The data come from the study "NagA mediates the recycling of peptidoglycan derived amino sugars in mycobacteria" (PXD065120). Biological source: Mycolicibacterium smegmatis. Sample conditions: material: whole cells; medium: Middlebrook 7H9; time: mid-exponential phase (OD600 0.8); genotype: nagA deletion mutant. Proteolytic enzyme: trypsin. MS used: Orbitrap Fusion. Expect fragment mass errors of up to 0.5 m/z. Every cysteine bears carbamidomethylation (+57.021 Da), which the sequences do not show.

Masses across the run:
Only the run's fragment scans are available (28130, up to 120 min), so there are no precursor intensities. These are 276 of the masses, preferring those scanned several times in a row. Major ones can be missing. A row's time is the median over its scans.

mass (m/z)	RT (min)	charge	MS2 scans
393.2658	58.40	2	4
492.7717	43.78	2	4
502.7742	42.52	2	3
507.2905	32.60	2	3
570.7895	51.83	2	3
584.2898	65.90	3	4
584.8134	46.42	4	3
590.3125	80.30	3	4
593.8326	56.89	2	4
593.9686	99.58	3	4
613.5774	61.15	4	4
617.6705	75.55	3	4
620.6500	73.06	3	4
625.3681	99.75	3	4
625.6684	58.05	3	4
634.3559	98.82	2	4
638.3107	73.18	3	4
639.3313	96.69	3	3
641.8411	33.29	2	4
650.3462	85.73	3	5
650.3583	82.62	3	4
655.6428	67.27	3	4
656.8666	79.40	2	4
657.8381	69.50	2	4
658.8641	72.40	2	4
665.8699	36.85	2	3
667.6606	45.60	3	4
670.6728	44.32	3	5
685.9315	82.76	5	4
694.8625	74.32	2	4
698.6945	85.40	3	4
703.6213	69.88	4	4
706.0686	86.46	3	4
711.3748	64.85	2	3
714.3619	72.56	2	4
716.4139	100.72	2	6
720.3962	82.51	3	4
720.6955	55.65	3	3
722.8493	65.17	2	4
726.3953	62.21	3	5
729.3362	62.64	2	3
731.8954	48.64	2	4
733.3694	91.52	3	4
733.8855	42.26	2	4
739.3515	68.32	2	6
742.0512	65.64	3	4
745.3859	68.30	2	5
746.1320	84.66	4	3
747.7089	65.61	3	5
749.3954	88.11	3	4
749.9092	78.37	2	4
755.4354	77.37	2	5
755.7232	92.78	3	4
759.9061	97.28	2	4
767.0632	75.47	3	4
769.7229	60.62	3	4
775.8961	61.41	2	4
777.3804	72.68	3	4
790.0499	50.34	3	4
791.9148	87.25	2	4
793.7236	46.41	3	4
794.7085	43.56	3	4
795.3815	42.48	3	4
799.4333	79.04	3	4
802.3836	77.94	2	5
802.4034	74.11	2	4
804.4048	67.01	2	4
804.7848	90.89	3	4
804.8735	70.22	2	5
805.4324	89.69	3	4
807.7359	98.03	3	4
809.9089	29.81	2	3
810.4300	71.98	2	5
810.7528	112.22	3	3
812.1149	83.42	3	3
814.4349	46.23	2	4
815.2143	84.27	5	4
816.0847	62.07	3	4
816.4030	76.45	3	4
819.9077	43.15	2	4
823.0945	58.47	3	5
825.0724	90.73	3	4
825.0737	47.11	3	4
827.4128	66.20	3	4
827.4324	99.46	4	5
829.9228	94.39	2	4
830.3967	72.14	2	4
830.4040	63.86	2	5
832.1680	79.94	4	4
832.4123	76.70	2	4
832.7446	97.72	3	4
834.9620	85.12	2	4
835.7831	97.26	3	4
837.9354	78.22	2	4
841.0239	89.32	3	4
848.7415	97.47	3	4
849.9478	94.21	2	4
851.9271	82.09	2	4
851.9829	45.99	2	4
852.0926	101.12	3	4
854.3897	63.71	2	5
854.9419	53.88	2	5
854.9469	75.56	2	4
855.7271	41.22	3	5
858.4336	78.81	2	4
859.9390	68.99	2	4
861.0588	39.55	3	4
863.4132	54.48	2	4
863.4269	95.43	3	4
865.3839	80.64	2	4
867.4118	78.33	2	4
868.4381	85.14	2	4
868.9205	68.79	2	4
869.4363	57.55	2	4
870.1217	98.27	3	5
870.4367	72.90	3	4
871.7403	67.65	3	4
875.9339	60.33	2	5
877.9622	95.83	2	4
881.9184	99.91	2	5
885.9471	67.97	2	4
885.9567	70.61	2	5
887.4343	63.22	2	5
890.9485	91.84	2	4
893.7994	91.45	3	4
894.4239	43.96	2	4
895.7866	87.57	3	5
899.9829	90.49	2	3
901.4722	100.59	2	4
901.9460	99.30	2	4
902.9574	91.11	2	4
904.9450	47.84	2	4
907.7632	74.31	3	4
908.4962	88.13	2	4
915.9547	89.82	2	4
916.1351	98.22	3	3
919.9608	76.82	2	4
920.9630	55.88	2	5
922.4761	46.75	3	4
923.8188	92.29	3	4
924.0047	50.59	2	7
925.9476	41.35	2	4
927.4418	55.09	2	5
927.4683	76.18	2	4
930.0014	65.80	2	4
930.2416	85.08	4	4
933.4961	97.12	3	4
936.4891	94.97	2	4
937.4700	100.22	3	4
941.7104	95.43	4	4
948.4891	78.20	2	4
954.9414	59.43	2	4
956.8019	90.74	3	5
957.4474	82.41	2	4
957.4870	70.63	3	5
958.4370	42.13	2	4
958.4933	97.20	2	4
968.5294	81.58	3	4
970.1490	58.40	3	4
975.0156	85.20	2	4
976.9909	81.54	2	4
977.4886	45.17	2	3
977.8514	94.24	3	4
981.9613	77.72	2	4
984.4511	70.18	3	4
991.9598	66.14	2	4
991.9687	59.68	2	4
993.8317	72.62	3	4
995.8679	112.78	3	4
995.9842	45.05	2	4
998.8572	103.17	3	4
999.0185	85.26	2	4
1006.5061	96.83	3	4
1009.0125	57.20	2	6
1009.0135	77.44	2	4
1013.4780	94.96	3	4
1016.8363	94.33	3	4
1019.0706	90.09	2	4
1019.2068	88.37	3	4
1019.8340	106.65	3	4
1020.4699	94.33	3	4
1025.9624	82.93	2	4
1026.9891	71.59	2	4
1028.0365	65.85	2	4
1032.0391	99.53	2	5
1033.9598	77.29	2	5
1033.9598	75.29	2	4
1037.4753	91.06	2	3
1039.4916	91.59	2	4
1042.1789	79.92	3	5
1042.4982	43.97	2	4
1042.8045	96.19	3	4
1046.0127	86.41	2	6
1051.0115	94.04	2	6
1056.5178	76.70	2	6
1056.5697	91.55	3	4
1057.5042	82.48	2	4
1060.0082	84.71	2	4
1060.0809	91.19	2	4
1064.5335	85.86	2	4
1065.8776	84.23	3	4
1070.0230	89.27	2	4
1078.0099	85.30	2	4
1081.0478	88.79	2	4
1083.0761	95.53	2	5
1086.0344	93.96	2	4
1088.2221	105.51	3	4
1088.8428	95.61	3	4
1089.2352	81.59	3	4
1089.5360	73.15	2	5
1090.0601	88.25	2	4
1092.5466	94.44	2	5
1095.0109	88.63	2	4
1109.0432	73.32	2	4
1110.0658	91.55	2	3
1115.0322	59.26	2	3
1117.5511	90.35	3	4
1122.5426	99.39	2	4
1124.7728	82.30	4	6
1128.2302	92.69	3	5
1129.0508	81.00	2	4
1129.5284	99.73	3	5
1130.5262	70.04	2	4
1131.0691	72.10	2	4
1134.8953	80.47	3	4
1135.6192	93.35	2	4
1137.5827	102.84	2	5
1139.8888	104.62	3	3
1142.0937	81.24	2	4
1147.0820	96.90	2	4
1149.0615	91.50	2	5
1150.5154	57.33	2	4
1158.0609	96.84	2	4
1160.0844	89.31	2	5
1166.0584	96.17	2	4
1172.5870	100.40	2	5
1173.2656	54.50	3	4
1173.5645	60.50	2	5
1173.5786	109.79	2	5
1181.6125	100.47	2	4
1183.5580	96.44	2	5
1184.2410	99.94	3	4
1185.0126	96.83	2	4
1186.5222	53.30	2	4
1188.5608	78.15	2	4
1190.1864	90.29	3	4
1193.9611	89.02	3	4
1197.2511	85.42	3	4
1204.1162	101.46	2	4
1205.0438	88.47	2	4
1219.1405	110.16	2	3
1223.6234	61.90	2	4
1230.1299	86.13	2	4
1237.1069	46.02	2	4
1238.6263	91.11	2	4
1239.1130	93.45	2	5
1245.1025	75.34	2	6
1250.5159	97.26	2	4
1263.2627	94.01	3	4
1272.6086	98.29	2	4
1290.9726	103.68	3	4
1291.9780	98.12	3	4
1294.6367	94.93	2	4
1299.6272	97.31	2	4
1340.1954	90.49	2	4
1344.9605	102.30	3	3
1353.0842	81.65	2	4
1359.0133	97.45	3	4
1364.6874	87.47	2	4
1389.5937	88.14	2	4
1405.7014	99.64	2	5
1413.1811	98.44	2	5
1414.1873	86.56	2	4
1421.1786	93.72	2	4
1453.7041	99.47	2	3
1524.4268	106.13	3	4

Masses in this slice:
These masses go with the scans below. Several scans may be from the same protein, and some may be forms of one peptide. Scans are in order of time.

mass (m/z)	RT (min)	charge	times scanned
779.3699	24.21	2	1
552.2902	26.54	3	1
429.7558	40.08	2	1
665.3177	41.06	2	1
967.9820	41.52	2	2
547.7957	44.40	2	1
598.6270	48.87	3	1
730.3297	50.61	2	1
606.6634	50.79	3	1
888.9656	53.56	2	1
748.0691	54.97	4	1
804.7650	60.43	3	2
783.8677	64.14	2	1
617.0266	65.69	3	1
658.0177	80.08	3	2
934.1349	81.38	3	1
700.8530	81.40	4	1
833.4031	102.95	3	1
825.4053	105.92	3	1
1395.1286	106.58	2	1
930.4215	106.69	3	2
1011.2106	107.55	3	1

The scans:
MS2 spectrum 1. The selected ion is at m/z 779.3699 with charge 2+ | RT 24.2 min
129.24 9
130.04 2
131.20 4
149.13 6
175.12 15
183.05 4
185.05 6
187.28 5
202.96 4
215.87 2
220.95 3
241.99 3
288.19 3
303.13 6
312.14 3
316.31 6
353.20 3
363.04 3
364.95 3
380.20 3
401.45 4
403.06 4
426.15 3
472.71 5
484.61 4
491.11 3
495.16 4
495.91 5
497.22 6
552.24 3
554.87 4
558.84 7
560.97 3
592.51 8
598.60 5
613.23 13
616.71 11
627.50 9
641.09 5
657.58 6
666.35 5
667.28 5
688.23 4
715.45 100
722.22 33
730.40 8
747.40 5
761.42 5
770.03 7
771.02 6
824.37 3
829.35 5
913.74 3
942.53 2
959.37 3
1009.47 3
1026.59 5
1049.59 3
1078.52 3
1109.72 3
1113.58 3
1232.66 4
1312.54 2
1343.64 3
Annotated peaks:
175.12  y1 +R
303.13  y2 +Q
666.35  y5 +PEH
1026.59  y8 +VCT
1113.58  y9 +S
1343.64  y11 +TE
316.31  b3 +TIT
552.24  y4-NH3
1009.47  y8-NH3
187.28  a2
288.19  a3
613.23  b6-H2O or y10-H2O^2+
Putative peptide: TITESVCTPEHQR [90%]
From: Acyl-CoA dehydrogenase (MSMEG_5907, A0R4P5)

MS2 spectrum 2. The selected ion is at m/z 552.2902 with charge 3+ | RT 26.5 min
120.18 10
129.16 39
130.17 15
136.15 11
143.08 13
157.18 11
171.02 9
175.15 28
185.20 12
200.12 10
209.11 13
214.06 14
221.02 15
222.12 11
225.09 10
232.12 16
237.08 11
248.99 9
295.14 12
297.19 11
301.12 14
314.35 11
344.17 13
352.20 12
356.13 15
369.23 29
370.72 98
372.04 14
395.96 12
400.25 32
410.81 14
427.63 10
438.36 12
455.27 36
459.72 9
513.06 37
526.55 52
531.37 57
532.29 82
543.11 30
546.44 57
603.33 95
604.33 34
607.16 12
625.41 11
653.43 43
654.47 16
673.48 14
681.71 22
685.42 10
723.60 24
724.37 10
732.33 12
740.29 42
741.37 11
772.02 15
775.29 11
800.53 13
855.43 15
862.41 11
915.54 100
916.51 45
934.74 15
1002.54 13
Annotated peaks:
175.15  y1 +R
232.12  y2 +G
369.23  y3 +H
185.20  y3^2+
532.29  y4 +Y
603.33  y5 +A
740.29  y6 +H
370.72  y6^2+
855.43  y7 +D
1002.54  y8 +F
143.08  b2^2+ +RQ
356.13  b3 +A
455.27  b4 +V
653.43  b6 +VV
800.53  b7 +F
915.54  b8 +D
157.18  y1-H2O
352.20  y3-NH3
129.16  a1
625.41  a6
546.44  precursor-H2O^3+
120.18  imm(F)
136.15  imm(Y)
604.33  y5 M+1
654.47  b6 M+1
741.37  y6 M+1
916.51  b8 M+1
Putative peptide: RQAVVVFDHAYHGR [99%]
From: 4-aminobutyrate aminotransferase (gabT, I7FWM6)

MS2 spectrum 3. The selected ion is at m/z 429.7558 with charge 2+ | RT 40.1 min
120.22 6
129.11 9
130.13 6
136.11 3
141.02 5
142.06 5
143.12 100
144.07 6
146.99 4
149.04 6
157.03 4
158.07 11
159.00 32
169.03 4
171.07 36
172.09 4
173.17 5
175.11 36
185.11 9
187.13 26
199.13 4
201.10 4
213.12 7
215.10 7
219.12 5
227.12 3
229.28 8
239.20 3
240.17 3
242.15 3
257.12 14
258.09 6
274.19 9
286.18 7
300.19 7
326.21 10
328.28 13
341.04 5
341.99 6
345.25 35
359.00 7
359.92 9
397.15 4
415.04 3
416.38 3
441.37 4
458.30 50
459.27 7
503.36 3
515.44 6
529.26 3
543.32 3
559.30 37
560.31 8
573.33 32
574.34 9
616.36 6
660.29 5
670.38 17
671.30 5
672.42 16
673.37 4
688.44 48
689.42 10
Annotated peaks:
175.11  y1 +R
274.19  y2 +V
345.25  y3 +A
458.30  y4 +L
559.30  y5 +T
688.44  y6 +E
171.07  b2 +GL
300.19  b3 +E
158.07  y1-NH3
257.12  y2-NH3
328.28  y3-NH3
670.38  y6-H2O
143.12  a2
459.27  y4 M+1
560.31  y5 M+1
689.42  y6 M+1
Putative peptide: GLETLAVR [99%]
From: O-succinylhomoserine sulfhydrylase (metZ, I7FEA6)

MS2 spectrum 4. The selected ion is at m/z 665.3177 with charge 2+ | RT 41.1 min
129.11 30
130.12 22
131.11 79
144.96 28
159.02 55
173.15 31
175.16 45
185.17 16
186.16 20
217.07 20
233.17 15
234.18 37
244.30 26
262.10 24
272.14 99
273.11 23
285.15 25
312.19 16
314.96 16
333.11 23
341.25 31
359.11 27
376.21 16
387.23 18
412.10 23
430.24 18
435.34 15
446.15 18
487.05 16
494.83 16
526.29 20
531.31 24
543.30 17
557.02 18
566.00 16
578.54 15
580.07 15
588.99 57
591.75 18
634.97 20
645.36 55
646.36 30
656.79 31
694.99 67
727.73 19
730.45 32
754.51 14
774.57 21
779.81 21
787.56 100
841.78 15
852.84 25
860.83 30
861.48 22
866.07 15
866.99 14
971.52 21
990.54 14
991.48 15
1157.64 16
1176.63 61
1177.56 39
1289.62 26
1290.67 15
Annotated peaks:
175.16  y1 +R
272.14  y2 +P
387.23  y3 +D
787.56  y7
971.52  y9 +AI
1157.64  y11 +AD
173.15  b2 +TA
244.30  b3 +A
359.11  b4 +D
430.24  b5 +A
341.25  b4-H2O
412.10  b5-H2O
144.96  a2
543.30  y5 or b6
656.79  precursor-H2O^2+
Putative peptide: TAADAIEDGVDPR [99%]
From: DUF3046 domain-containing protein (MSMEG_2700, A0QVU7)

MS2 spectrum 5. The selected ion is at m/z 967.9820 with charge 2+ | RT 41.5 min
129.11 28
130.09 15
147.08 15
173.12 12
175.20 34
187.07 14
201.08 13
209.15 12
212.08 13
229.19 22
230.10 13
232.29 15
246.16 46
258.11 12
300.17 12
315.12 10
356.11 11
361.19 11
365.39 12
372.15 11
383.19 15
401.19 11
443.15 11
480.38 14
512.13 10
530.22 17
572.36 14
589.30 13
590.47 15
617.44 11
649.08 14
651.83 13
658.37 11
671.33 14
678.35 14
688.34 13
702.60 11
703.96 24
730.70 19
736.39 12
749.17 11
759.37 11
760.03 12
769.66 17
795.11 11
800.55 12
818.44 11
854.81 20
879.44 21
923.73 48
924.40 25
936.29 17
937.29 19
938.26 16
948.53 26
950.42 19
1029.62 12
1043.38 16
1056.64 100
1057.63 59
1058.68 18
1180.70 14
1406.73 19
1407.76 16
Annotated peaks:
175.20  y1 +R
246.16  y2 +A
361.19  y3 +D
589.30  y5 +LD
688.34  y6 +V
1180.70  y10
1406.73  y12 +PE
703.96  y12^2+
818.44  y14^2+ +TQ
229.19  b2 +VE
300.17  b3 +A
401.19  b4 +T
671.33  y6-NH3
383.19  b4-H2O
201.08  a2
1407.76  y12 M+1
Putative peptide: VEATQPEHVQQVLDDAR [99%]
From: Uncharacterized protein (MSMEI_1224, I7F7Y9)

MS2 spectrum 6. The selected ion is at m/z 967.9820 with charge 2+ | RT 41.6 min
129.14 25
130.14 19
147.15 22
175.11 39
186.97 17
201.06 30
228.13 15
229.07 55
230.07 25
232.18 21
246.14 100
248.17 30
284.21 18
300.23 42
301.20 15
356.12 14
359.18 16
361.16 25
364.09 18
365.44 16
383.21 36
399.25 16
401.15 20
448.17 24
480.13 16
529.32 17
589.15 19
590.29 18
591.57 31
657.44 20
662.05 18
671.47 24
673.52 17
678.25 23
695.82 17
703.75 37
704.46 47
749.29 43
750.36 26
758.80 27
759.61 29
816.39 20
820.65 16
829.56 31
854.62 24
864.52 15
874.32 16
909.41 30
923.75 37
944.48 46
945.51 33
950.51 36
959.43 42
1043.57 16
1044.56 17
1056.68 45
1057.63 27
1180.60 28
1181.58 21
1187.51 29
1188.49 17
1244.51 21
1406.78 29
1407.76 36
Same precursor as scan 5 and at about the same time. Shared peaks include that scan's b4, y1, y2, y3, y5, y10, y12 and y12^2+.
Annotated peaks:
175.11  y1 +R
246.14  y2 +A
361.16  y3 +D
589.15  y5 +LD
816.39  y7 +QV
944.48  y8 +Q
1043.57  y9 +V
1180.60  y10 +H
1406.78  y12 +PE
703.75  y12^2+
229.07  b2 +VE
300.23  b3 +A
401.15  b4 +T
529.32  b5 +Q
228.13  y2-H2O
383.21  b4-H2O
874.32  b8-H2O
201.06  a2
959.43  precursor-H2O^2+
945.51  y8 M+1
1181.58  y10 M+1
Putative peptide: VEATQPEHVQQVLDDAR [99%]
From: Uncharacterized protein (MSMEI_1224, I7F7Y9)

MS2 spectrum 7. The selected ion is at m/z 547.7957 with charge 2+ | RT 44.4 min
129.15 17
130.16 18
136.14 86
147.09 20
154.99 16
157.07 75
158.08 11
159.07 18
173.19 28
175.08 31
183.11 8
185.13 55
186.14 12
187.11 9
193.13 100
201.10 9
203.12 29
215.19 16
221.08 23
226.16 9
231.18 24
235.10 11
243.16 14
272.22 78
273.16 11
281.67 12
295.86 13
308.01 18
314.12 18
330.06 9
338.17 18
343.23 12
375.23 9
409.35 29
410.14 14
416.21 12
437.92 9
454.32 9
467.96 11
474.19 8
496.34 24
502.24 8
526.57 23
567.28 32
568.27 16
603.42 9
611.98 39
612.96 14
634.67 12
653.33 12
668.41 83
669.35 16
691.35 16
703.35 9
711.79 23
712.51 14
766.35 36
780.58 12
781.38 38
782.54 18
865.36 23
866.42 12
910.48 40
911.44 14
Annotated peaks:
175.08  y1 +R
496.34  y4 +SYA
567.28  y5 +A
668.41  y6 +T
781.38  y7 +L
910.48  y8 +E
185.13  b2 +AL
314.12  b3 +E
157.07  a2 or y1-H2O
409.35  b4-H2O or y3
136.14  imm(Y)
568.27  y5 M+1
669.35  y6 M+1
782.54  y7 M+1
911.44  y8 M+1
Putative peptide: ALELTASYAR [99%]
From: Acyl-CoA dehydrogenase (MSMEG_5907, A0R4P5)

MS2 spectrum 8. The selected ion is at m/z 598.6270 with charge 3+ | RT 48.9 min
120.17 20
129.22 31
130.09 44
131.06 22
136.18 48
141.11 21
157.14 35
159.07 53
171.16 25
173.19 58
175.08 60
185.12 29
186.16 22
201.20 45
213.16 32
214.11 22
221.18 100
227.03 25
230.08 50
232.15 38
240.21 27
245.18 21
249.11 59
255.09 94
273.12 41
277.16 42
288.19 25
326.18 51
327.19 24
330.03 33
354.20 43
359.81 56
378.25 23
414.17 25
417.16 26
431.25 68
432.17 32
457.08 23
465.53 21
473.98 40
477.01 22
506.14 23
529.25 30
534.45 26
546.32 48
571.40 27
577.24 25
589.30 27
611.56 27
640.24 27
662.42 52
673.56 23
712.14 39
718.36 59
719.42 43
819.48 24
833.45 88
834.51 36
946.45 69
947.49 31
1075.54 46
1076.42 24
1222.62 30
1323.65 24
Annotated peaks:
175.08  y1 +R
431.25  y4 +GKA
546.32  y5 +D
718.36  y7 +GD
833.45  y8 +D
417.16  y8^2+
946.45  y9 +L
473.98  y9^2+
1075.54  y10 +E
1222.62  y11 +F
1323.65  y12 +T
662.42  y12^2+
712.14  y13^2+ +V
273.12  b4
157.14  y1-H2O
414.17  y4-NH3
255.09  b4-H2O
354.20  b5-H2O
673.56  b14-H2O^2+
245.18  a4
120.17  imm(F)
834.51  y8 M+1
947.49  y9 M+1
1076.42  y10 M+1
Putative peptide: GGGTVVTFELDGDDGKAR [99%]
From: O-succinylhomoserine sulfhydrylase (metZ, I7FEA6)

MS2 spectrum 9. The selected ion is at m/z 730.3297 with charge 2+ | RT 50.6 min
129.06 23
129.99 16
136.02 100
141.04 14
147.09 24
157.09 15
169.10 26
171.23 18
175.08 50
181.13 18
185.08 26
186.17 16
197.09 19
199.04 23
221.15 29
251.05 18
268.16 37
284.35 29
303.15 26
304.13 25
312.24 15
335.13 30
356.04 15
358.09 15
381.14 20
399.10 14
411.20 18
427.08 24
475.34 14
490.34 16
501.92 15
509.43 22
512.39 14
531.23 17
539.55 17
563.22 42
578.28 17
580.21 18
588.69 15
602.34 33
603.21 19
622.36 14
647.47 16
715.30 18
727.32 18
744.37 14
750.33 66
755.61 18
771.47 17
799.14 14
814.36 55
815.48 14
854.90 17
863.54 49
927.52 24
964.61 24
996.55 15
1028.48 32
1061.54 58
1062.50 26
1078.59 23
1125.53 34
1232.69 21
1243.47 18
Annotated peaks:
175.08  y1 +R
304.13  y2 +E
580.21  y4 +FE
727.32  y5 +M(+15.99)
814.36  y6 +S
927.52  y7 +I
1028.48  y8 +T
1125.53  y9 +P
221.15  b2 +YG
335.13  b3 +N
157.09  y1-H2O
715.30  b7-H2O
563.22  y9^2+ or y4-NH3
815.48  y6 M+1
Putative peptide: YGNPTISM(+15.99)FEER [99%]
From: O-succinylhomoserine sulfhydrylase (metZ, I7FEA6)

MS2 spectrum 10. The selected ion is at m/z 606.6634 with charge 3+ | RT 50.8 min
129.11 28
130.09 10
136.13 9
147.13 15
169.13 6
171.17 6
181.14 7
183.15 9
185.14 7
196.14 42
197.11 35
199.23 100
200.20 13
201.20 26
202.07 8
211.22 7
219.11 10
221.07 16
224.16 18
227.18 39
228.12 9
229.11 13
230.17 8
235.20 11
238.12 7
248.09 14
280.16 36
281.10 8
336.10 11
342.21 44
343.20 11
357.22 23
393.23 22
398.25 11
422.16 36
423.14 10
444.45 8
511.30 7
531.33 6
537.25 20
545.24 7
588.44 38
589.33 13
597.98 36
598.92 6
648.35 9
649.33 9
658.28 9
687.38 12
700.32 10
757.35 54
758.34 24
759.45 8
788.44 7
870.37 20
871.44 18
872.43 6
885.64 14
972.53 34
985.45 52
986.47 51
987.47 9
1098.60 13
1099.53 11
Annotated peaks:
147.13  y1 +K
357.22  y3 +PL
444.45  y4 +S
531.33  y5 +S
588.44  y6 +G
687.38  y7 +V
788.44  y8 +T
885.64  y9 +P
280.16  b3 +AAH
393.23  b4 +L
648.35  b7 +PSA
129.11  y1-H2O
589.33  y6 M+1
Putative peptide: AAHLPSAIDGPTVGSSPLK [99%]
From: HpcH/HpaI aldolase/citrate lyase family protein, putative (MSMEG_2667, A0QVR7)

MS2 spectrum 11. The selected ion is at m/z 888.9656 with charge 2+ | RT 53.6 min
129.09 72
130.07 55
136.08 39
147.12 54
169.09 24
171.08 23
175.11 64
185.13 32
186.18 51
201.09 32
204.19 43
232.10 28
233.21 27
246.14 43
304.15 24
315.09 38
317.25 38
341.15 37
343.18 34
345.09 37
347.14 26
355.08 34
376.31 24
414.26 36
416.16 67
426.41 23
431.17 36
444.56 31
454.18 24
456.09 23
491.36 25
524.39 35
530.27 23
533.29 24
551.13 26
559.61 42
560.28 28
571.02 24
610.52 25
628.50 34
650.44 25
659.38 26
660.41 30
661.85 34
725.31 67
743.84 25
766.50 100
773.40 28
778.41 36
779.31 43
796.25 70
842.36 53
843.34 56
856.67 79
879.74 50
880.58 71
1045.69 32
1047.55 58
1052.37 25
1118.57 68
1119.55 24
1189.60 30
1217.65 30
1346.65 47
Annotated peaks:
147.12  y1 +K
246.14  y2 +V
317.25  y3 +A
431.17  y4 +N
560.28  y5 +E
659.38  y6 +V
1047.55  b10
524.39  b10^2+
1118.57  b11 +A
1217.65  b12 +V
1346.65  b13 +E
766.50  b15^2+ +NA
773.40  b7-NH3
129.09  a1
1189.60  a12
414.26  a4 or y4-NH3
879.74  precursor-H2O^2+
1119.55  b11 M+1
Putative peptide: RTALFNSGAEAVENAVK [99%]
From: 4-aminobutyrate aminotransferase (gabT, I7FWM6)

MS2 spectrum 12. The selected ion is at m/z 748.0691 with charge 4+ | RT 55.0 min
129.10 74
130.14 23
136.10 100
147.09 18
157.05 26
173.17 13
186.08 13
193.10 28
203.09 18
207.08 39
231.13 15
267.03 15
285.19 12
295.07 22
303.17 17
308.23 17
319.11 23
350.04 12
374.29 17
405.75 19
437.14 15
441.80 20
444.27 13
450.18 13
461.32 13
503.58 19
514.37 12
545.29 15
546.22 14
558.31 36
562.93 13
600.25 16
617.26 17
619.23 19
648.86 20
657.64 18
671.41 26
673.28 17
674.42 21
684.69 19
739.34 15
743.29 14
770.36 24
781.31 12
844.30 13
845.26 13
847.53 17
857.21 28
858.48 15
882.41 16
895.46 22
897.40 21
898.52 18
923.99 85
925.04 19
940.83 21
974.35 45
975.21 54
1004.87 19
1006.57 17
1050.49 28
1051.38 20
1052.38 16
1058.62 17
Annotated peaks:
319.11  y2 +HY
882.41  y7
441.80  y7^2+
1050.49  y9 +PA
671.41  b6
897.40  b8 +PE
207.08  a2
136.10  imm(Y)
1051.38  y9 M+1
Putative peptide: AYGIHEPEYSNDDPDHVPAPSDTYHY [60%]; or another sequence or form [40%]
From: HpcH/HpaI aldolase/citrate lyase family protein, putative (MSMEG_2667, A0QVR7), if the peptide is right

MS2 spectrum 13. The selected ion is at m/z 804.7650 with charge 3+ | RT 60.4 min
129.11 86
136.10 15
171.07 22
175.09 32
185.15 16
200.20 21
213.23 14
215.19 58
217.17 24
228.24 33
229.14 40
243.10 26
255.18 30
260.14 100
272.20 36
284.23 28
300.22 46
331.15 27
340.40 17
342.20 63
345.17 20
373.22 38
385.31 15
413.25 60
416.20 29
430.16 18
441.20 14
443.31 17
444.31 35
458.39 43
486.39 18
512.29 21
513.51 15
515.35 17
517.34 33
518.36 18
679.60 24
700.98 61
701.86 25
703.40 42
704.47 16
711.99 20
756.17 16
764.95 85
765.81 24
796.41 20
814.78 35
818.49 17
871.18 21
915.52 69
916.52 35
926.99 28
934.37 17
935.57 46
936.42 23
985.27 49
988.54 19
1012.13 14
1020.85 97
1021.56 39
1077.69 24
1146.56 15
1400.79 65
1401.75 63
Annotated peaks:
175.09  y1 +R
517.34  y4 +LTK
703.40  y6 +AD
818.49  y7 +D
915.52  y8 +P
458.39  y8^2+
1400.79  y13
700.98  y13^2+
764.95  y14^2+ +K
814.78  y15^2+ +V
871.18  y16^2+ +L
935.57  y17^2+ +E
985.27  y18^2+ +V
1020.85  y19^2+ +A
129.11  b2 +GA
260.14  b3 +M
373.22  b4 +I
444.31  b5 +A
515.35  a6
416.20  y11^3+ or a5
756.17  y14-H2O^2+ or y21-H2O^3+
926.99  y17-NH3^2+ or y17-H2O^2+
704.47  y6 M+1
916.52  y8 M+1
1401.75  y13 M+1
Putative peptide: GAMIAVELVKPGTTEPDADLTKR [99%]
From: 4-aminobutyrate aminotransferase (gabT, I7FWM6)

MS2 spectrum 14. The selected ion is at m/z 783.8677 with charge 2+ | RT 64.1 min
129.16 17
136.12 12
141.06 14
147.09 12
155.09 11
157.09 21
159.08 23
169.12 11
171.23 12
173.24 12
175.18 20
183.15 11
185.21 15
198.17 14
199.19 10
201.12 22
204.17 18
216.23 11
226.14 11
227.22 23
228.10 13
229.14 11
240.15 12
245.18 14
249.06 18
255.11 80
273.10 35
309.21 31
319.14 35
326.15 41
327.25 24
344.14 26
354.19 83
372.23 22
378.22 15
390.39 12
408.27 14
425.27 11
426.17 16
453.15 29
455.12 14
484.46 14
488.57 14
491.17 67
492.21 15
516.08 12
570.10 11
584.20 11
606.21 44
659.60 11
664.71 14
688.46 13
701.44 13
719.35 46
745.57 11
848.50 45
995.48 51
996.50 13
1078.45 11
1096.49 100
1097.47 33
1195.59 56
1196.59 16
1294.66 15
Relative to scan 8, this peptide measures about 227.14 Da lighter. The peaks in common include scan 8's b4. Moved by the same mass: that scan's y4 to 204.17 (y2 here), y5 to 319.14 (y3 here), y7 to 491.17 (y5 here), y8 to 606.21 (y6 here), y11 to 995.48 (y9 here).
Annotated peaks:
147.09  y1 +K
204.17  y2 +G
319.14  y3 +D
491.17  y5 +GD
606.21  y6 +D
995.48  y9 +FEL
1096.49  y10 +T
1195.59  y11 +V
1294.66  y12 +V
273.10  b4
372.23  b5 +V
129.16  y1-H2O
1078.45  y10-H2O
255.11  b4-H2O
354.19  b5-H2O
245.18  a4
344.14  a5
719.35  y7 or b8
848.50  y8 or b9
492.21  y5 M+1
996.50  y9 M+1
1097.47  y10 M+1
1196.59  y11 M+1
Putative peptide: GGGTVVTFELDGDDGK [99%]
From: O-succinylhomoserine sulfhydrylase (metZ, I7FEA6)

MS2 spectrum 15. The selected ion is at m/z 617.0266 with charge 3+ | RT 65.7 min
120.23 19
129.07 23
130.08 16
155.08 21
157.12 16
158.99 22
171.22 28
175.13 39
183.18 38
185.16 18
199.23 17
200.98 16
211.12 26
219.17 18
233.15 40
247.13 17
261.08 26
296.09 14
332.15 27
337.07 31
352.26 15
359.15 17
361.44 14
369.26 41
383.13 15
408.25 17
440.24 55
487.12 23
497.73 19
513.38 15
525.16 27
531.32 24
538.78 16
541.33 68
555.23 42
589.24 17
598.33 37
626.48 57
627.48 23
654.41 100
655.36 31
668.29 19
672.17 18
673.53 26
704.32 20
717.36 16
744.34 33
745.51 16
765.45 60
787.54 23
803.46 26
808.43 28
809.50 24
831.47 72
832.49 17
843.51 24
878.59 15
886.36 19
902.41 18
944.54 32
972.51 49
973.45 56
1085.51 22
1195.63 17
Annotated peaks:
175.13  y1 +R
744.34  y6
831.47  y7 +S
944.54  y8 +I
1195.63  y11 +PGP
598.33  y11^2+
369.26  b3 +RLV
185.16  b3^2+
541.33  b5 +TA
654.41  b6 +I
808.43  b8 +PG
157.12  y1-H2O
352.26  b3-NH3
129.07  a1
513.38  a5
655.36  b6 M+1
745.51  y6 M+1
832.49  y7 M+1
Putative peptide: RLVTAIPGPISQELQAR [99%]
From: 4-aminobutyrate aminotransferase (gabT, I7FWM6)

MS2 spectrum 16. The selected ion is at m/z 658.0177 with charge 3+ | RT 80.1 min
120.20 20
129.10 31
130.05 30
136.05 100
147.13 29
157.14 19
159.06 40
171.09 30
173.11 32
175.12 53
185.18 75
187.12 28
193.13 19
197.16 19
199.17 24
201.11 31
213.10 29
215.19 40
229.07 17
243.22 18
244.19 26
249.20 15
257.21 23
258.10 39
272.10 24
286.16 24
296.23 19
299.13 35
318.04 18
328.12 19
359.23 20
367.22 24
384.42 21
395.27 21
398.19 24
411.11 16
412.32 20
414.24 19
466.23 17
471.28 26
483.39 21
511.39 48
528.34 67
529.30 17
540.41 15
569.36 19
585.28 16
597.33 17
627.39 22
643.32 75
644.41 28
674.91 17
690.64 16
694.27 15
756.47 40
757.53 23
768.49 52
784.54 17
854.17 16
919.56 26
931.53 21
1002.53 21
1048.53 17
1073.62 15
Annotated peaks:
147.13  y1 +K
471.28  y4 +PVQ
528.34  y5 +G
643.32  y6 +D
756.47  y7 +I
919.56  y8 +Y
1048.53  y9 +E
674.91  y12^2+ +GDQ
213.10  b2 +VL
398.19  b5 +GGA
511.39  b6 +I
129.10  y1-H2O
257.21  y2-H2O
185.18  a2
483.39  a6
136.05  imm(Y)
529.30  y5 M+1
644.41  y6 M+1
757.53  y7 M+1
Putative peptide: VLGGAILGDQEYIDGPVQK [99%]
From: O-succinylhomoserine sulfhydrylase (metZ, I7FEA6)

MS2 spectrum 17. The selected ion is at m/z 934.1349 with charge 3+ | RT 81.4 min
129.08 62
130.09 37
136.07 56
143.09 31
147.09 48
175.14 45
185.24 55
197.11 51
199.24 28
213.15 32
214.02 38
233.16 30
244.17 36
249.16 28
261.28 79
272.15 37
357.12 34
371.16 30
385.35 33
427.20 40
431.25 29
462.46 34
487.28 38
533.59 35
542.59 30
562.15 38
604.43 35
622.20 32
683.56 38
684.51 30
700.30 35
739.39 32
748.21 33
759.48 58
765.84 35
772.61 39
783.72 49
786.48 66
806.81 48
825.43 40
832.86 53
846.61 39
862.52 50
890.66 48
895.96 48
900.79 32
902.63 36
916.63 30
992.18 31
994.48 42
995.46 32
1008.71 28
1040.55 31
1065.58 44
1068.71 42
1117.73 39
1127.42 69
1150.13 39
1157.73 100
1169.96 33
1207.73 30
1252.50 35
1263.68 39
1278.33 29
Annotated peaks:
147.09  y1 +K
261.28  y2 +N
487.28  y4 +LI
786.48  y7 +ALD
994.48  y9 +AH
1065.58  y10 +A
1207.73  y12 +AA
427.20  y13^3+ +A
1127.42  y22^2+
1252.50  y24^2+ +SY
197.11  b2 +VP
832.86  b16^2+
1157.73  b23^2+
129.08  y1-H2O
136.07  imm(Y)
995.46  y9 M+1
Putative peptide: VPTSYPFRDGETDGAAAAAHALDLINK [99%]
From: 4-aminobutyrate aminotransferase (gabT, I7FWM6)

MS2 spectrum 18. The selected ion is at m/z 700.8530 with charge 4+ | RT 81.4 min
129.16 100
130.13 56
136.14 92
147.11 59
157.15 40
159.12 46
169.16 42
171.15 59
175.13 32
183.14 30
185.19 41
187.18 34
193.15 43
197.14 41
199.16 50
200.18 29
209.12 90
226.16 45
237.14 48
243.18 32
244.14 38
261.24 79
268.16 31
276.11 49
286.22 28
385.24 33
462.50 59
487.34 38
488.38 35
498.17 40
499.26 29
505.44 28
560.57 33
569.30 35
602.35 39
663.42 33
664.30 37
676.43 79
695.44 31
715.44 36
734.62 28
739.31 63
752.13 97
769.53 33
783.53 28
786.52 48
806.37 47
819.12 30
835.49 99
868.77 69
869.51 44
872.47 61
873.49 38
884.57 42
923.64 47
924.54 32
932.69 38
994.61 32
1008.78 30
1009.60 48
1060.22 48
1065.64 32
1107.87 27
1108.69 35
Same neutral mass as scan 17, in a different charge state and at about the same time. The peaks in common include scan 17's b2, y1, y2, y4, y7, y9 and y10.
Annotated peaks:
147.11  y1 +K
261.24  y2 +N
487.34  y4 +LI
602.35  y5 +D
715.44  y6 +L
786.52  y7 +A
923.64  y8 +H
994.61  y9 +A
1065.64  y10 +A
869.51  y18^2+
806.37  y23^3+
197.14  b2 +VP
385.24  b4 +TS
129.16  y1-H2O
243.18  y2-H2O
169.16  a2
136.14  imm(Y)
924.54  y8 M+1
Putative peptide: VPTSYPFRDGETDGAAAAAHALDLINK [99%]
From: 4-aminobutyrate aminotransferase (gabT, I7FWM6)

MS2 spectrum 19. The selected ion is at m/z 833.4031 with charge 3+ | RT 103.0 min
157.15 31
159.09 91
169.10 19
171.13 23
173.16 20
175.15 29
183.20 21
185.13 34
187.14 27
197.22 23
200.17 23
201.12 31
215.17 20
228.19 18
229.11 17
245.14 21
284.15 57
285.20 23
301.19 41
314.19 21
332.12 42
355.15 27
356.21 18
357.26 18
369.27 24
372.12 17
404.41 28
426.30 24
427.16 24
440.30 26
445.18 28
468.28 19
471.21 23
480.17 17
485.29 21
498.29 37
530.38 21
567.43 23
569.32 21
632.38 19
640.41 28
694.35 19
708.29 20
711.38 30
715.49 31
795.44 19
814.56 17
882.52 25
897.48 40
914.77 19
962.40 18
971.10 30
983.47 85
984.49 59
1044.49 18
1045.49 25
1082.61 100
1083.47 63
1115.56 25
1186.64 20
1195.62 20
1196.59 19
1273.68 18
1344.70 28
Annotated peaks:
175.15  y1 +R
369.27  y3 +GH
185.13  y3^2+
440.30  y4 +A
569.32  y5 +E
640.41  y6 +A
711.38  y7 +A
897.48  y8 +W
1044.49  y9 +F
1115.56  y10 +A
1186.64  y11 +A
1273.68  y12 +S
1344.70  y13 +A
971.10  y19^2+
201.12  b2 +LS
445.18  b4 +ED
157.15  y1-H2O
694.35  y7-NH3
183.20  b2-H2O
427.16  b4-H2O
708.29  b7-H2O
173.16  a2
159.09  imm(W)
Putative peptide: LSEDLPADVDVASAAFWAAEAGHR [99%]
From: Acyl-CoA dehydrogenase (MSMEG_5907, A0R4P5)

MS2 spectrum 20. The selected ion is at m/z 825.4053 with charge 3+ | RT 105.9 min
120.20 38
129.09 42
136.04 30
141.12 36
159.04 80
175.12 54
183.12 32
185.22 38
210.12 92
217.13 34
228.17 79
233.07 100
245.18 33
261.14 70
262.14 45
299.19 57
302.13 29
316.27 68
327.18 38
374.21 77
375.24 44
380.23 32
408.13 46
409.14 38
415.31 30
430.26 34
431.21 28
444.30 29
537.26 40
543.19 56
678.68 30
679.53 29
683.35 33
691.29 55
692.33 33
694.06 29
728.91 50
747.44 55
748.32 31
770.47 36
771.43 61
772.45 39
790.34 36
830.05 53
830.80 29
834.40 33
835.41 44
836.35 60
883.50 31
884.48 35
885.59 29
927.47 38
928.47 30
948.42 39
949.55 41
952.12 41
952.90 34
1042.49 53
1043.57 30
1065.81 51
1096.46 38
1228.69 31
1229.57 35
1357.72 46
Annotated peaks:
175.12  y1 +R
691.29  y6
790.34  y7 +V
927.47  y8 +H
1042.49  y9 +D
1228.69  y11 +SV
1357.72  y12 +E
728.91  y13^2+ +V
830.05  y15^2+ +AM
952.12  y17^2+ +ML
1065.81  y20^2+ +GGI
159.04  b2 +GT
327.18  b4-H2O
444.30  y4-NH3 or b10^2+
692.33  y6 M+1
1043.57  y9 M+1
Putative peptide: GTSVGGIMLAMVESVDHVTETANR [99%]
From: HpcH/HpaI aldolase/citrate lyase family protein, putative (MSMEG_2667, A0QVR7)

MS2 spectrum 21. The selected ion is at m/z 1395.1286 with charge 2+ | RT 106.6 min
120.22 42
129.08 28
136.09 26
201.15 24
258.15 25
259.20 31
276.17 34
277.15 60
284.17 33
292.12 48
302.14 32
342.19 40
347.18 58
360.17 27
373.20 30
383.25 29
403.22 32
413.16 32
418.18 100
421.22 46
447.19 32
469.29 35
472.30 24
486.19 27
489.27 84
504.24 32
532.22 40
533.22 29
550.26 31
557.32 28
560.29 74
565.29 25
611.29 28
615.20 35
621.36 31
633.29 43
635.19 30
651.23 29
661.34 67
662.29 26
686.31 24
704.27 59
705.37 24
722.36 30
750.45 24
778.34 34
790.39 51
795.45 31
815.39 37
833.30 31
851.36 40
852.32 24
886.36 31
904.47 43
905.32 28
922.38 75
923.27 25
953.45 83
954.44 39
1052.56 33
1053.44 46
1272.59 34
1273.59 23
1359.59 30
Annotated peaks:
276.17  y2 +EK
347.18  y3 +A
418.18  y4 +A
489.27  y5 +A
560.29  y6 +A
661.34  y7 +T
790.39  y8 +E
953.45  y9 +Y
1052.56  y10 +V
1272.59  y12 +GY
1359.59  y13 +S
292.12  b3 +SGF
421.22  b4 +E
550.26  b5 +E
651.23  b6 +T
722.36  b7 +A
851.36  b8 +E
922.38  b9 +A
1053.44  b10 +M
129.08  y1-H2O
258.15  y2-H2O
472.30  y5-NH3
403.22  b4-H2O
532.22  b5-H2O
633.29  b6-H2O
704.27  b7-H2O
833.30  b8-H2O
120.22  imm(F)
136.09  imm(Y)
662.29  y7 M+1
705.37  b7-H2O M+1
852.32  b8 M+1
923.27  b9 M+1
954.44  y9 M+1
1273.59  y12 M+1
Putative peptide: SGFEETAEAMYLTSGYVYETAAAAEK [99%]
From: O-succinylhomoserine sulfhydrylase (metZ, I7FEA6)

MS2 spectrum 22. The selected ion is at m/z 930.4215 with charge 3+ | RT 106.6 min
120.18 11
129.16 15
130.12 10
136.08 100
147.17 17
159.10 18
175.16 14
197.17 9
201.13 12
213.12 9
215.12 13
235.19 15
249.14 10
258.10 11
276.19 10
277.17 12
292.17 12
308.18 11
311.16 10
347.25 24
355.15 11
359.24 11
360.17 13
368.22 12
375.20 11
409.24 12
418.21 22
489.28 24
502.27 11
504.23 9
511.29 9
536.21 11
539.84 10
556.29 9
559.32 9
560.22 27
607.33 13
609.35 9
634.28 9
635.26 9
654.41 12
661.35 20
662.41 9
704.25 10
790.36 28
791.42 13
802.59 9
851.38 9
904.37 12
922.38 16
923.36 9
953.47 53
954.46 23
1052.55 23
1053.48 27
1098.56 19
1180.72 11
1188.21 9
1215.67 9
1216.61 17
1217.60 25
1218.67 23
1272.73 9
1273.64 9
Same neutral mass as scan 21, in a different charge state and at about the same time. Shared peaks include that scan's y4, y5, y6, y7, y8, y9, y10 and y12.
Annotated peaks:
147.17  y1 +K
276.19  y2 +E
347.25  y3 +A
418.21  y4 +A
489.28  y5 +A
560.22  y6 +A
661.35  y7 +T
790.36  y8 +E
953.47  y9 +Y
1052.55  y10 +V
1215.67  y11 +Y
1272.73  y12 +G
292.17  b3 +SGF
851.38  b8
922.38  b9 +A
1053.48  b10 +M
1216.61  b11 +Y
129.16  y1-H2O
704.25  b7-H2O
904.37  b9-H2O
120.18  imm(F)
136.08  imm(Y)
662.41  y7 M+1
791.42  y8 M+1
923.36  b9 M+1
954.46  y9 M+1
1273.64  y12 M+1
Putative peptide: SGFEETAEAMYLTSGYVYETAAAAEK [99%]
From: O-succinylhomoserine sulfhydrylase (metZ, I7FEA6)

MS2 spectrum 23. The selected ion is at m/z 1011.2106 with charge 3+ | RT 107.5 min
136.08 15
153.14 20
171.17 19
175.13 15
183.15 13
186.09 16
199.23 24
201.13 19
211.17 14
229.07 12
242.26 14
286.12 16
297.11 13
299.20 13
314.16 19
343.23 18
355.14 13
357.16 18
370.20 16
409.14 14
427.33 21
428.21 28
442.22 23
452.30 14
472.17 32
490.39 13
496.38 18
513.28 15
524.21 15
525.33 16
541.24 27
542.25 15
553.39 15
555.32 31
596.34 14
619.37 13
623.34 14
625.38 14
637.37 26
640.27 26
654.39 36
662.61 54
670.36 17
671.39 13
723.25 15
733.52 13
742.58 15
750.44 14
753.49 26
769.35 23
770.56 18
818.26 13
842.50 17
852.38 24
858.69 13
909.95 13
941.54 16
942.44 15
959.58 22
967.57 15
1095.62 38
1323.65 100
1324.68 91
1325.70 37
Annotated peaks:
153.14  y3^2+ +GTK
555.32  y5 +YS
654.39  y6 +V
753.49  y7 +V
852.38  y8 +V
967.57  y9 +D
1095.62  y11 +GA
1323.65  y13 +PM
662.61  y13^2+
199.23  b2 +VV
427.33  b4 +LD
541.24  b5 +N
640.27  b6 +V
959.58  b9 +FAT
637.37  y6-NH3
623.34  b6-NH3
941.54  b9-H2O
171.17  a2
136.08  imm(Y)
1324.68  y13 M+1
Putative peptide: VVLDNVFATPLLQQGIPMGADVVVYSGTK [99%]
From: O-succinylhomoserine sulfhydrylase (metZ, I7FEA6)

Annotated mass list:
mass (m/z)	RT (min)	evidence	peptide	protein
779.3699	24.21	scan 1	TITESVCTPEHQR	Acyl-CoA dehydrogenase (A0R4P5)
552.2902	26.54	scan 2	RQAVVVFDHAYHGR	gabT
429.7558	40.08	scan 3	GLETLAVR	metZ
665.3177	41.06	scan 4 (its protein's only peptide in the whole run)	TAADAIEDGVDPR	DUF3046 domain-containing protein (A0QVU7) (rests on one peptide)
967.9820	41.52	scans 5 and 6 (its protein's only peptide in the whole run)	VEATQPEHVQQVLDDAR	Uncharacterized protein (I7F7Y9) (rests on one peptide)
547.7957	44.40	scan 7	ALELTASYAR	Acyl-CoA dehydrogenase (A0R4P5)
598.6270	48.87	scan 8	GGGTVVTFELDGDDGKAR	metZ
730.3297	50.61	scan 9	YGNPTISM(+15.99)FEER	metZ
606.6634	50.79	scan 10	AAHLPSAIDGPTVGSSPLK	HpcH/HpaI aldolase/citrate lyase family protein, putative (A0QVR7)
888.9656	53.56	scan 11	RTALFNSGAEAVENAVK	gabT
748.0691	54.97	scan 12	AYGIHEPEYSNDDPDHVPAPSDTYHY (uncertain)	HpcH/HpaI aldolase/citrate lyase family protein, putative (A0QVR7), if the peptide is right
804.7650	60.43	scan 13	GAMIAVELVKPGTTEPDADLTKR	gabT
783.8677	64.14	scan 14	GGGTVVTFELDGDDGK	metZ
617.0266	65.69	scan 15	RLVTAIPGPISQELQAR	gabT
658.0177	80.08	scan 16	VLGGAILGDQEYIDGPVQK	metZ
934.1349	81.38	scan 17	VPTSYPFRDGETDGAAAAAHALDLINK	gabT
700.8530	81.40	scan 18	VPTSYPFRDGETDGAAAAAHALDLINK	gabT
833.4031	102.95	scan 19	LSEDLPADVDVASAAFWAAEAGHR	Acyl-CoA dehydrogenase (A0R4P5)
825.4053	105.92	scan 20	GTSVGGIMLAMVESVDHVTETANR	HpcH/HpaI aldolase/citrate lyase family protein, putative (A0QVR7)
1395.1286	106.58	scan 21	SGFEETAEAMYLTSGYVYETAAAAEK	metZ
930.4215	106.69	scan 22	SGFEETAEAMYLTSGYVYETAAAAEK	metZ
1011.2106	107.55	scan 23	VVLDNVFATPLLQQGIPMGADVVVYSGTK	metZ

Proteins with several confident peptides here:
- Scans 1, 7 and 19: 3 peptides of Acyl-CoA dehydrogenase (MSMEG_5907, A0R4P5). These scans cover residues 18-30, 240-249 and 289-312 of its 365 residues.
- Scans 2, 11, 13, 15, 17 and 18: 5 peptides of 4-aminobutyrate aminotransferase (gabT, I7FWM6). These scans cover residues 16-32, 126-142, 150-163, 191-217 and 376-398 of its 448 residues.
- Scans 3, 8, 9, 14, 16, 21, 22 and 23: 7 peptides of O-succinylhomoserine sulfhydrylase (metZ, I7FEA6). These scans cover residues 32-57, 71-82, 192-220, 228-246, 266-273 and 317-334 of its 405 residues.
- Scans 10 and 20: 2 peptides of HpcH/HpaI aldolase/citrate lyase family protein, putative (MSMEG_2667, A0QVR7). These scans cover residues 100-123 and 187-205 of its 306 residues. Scan 12 may belong here too.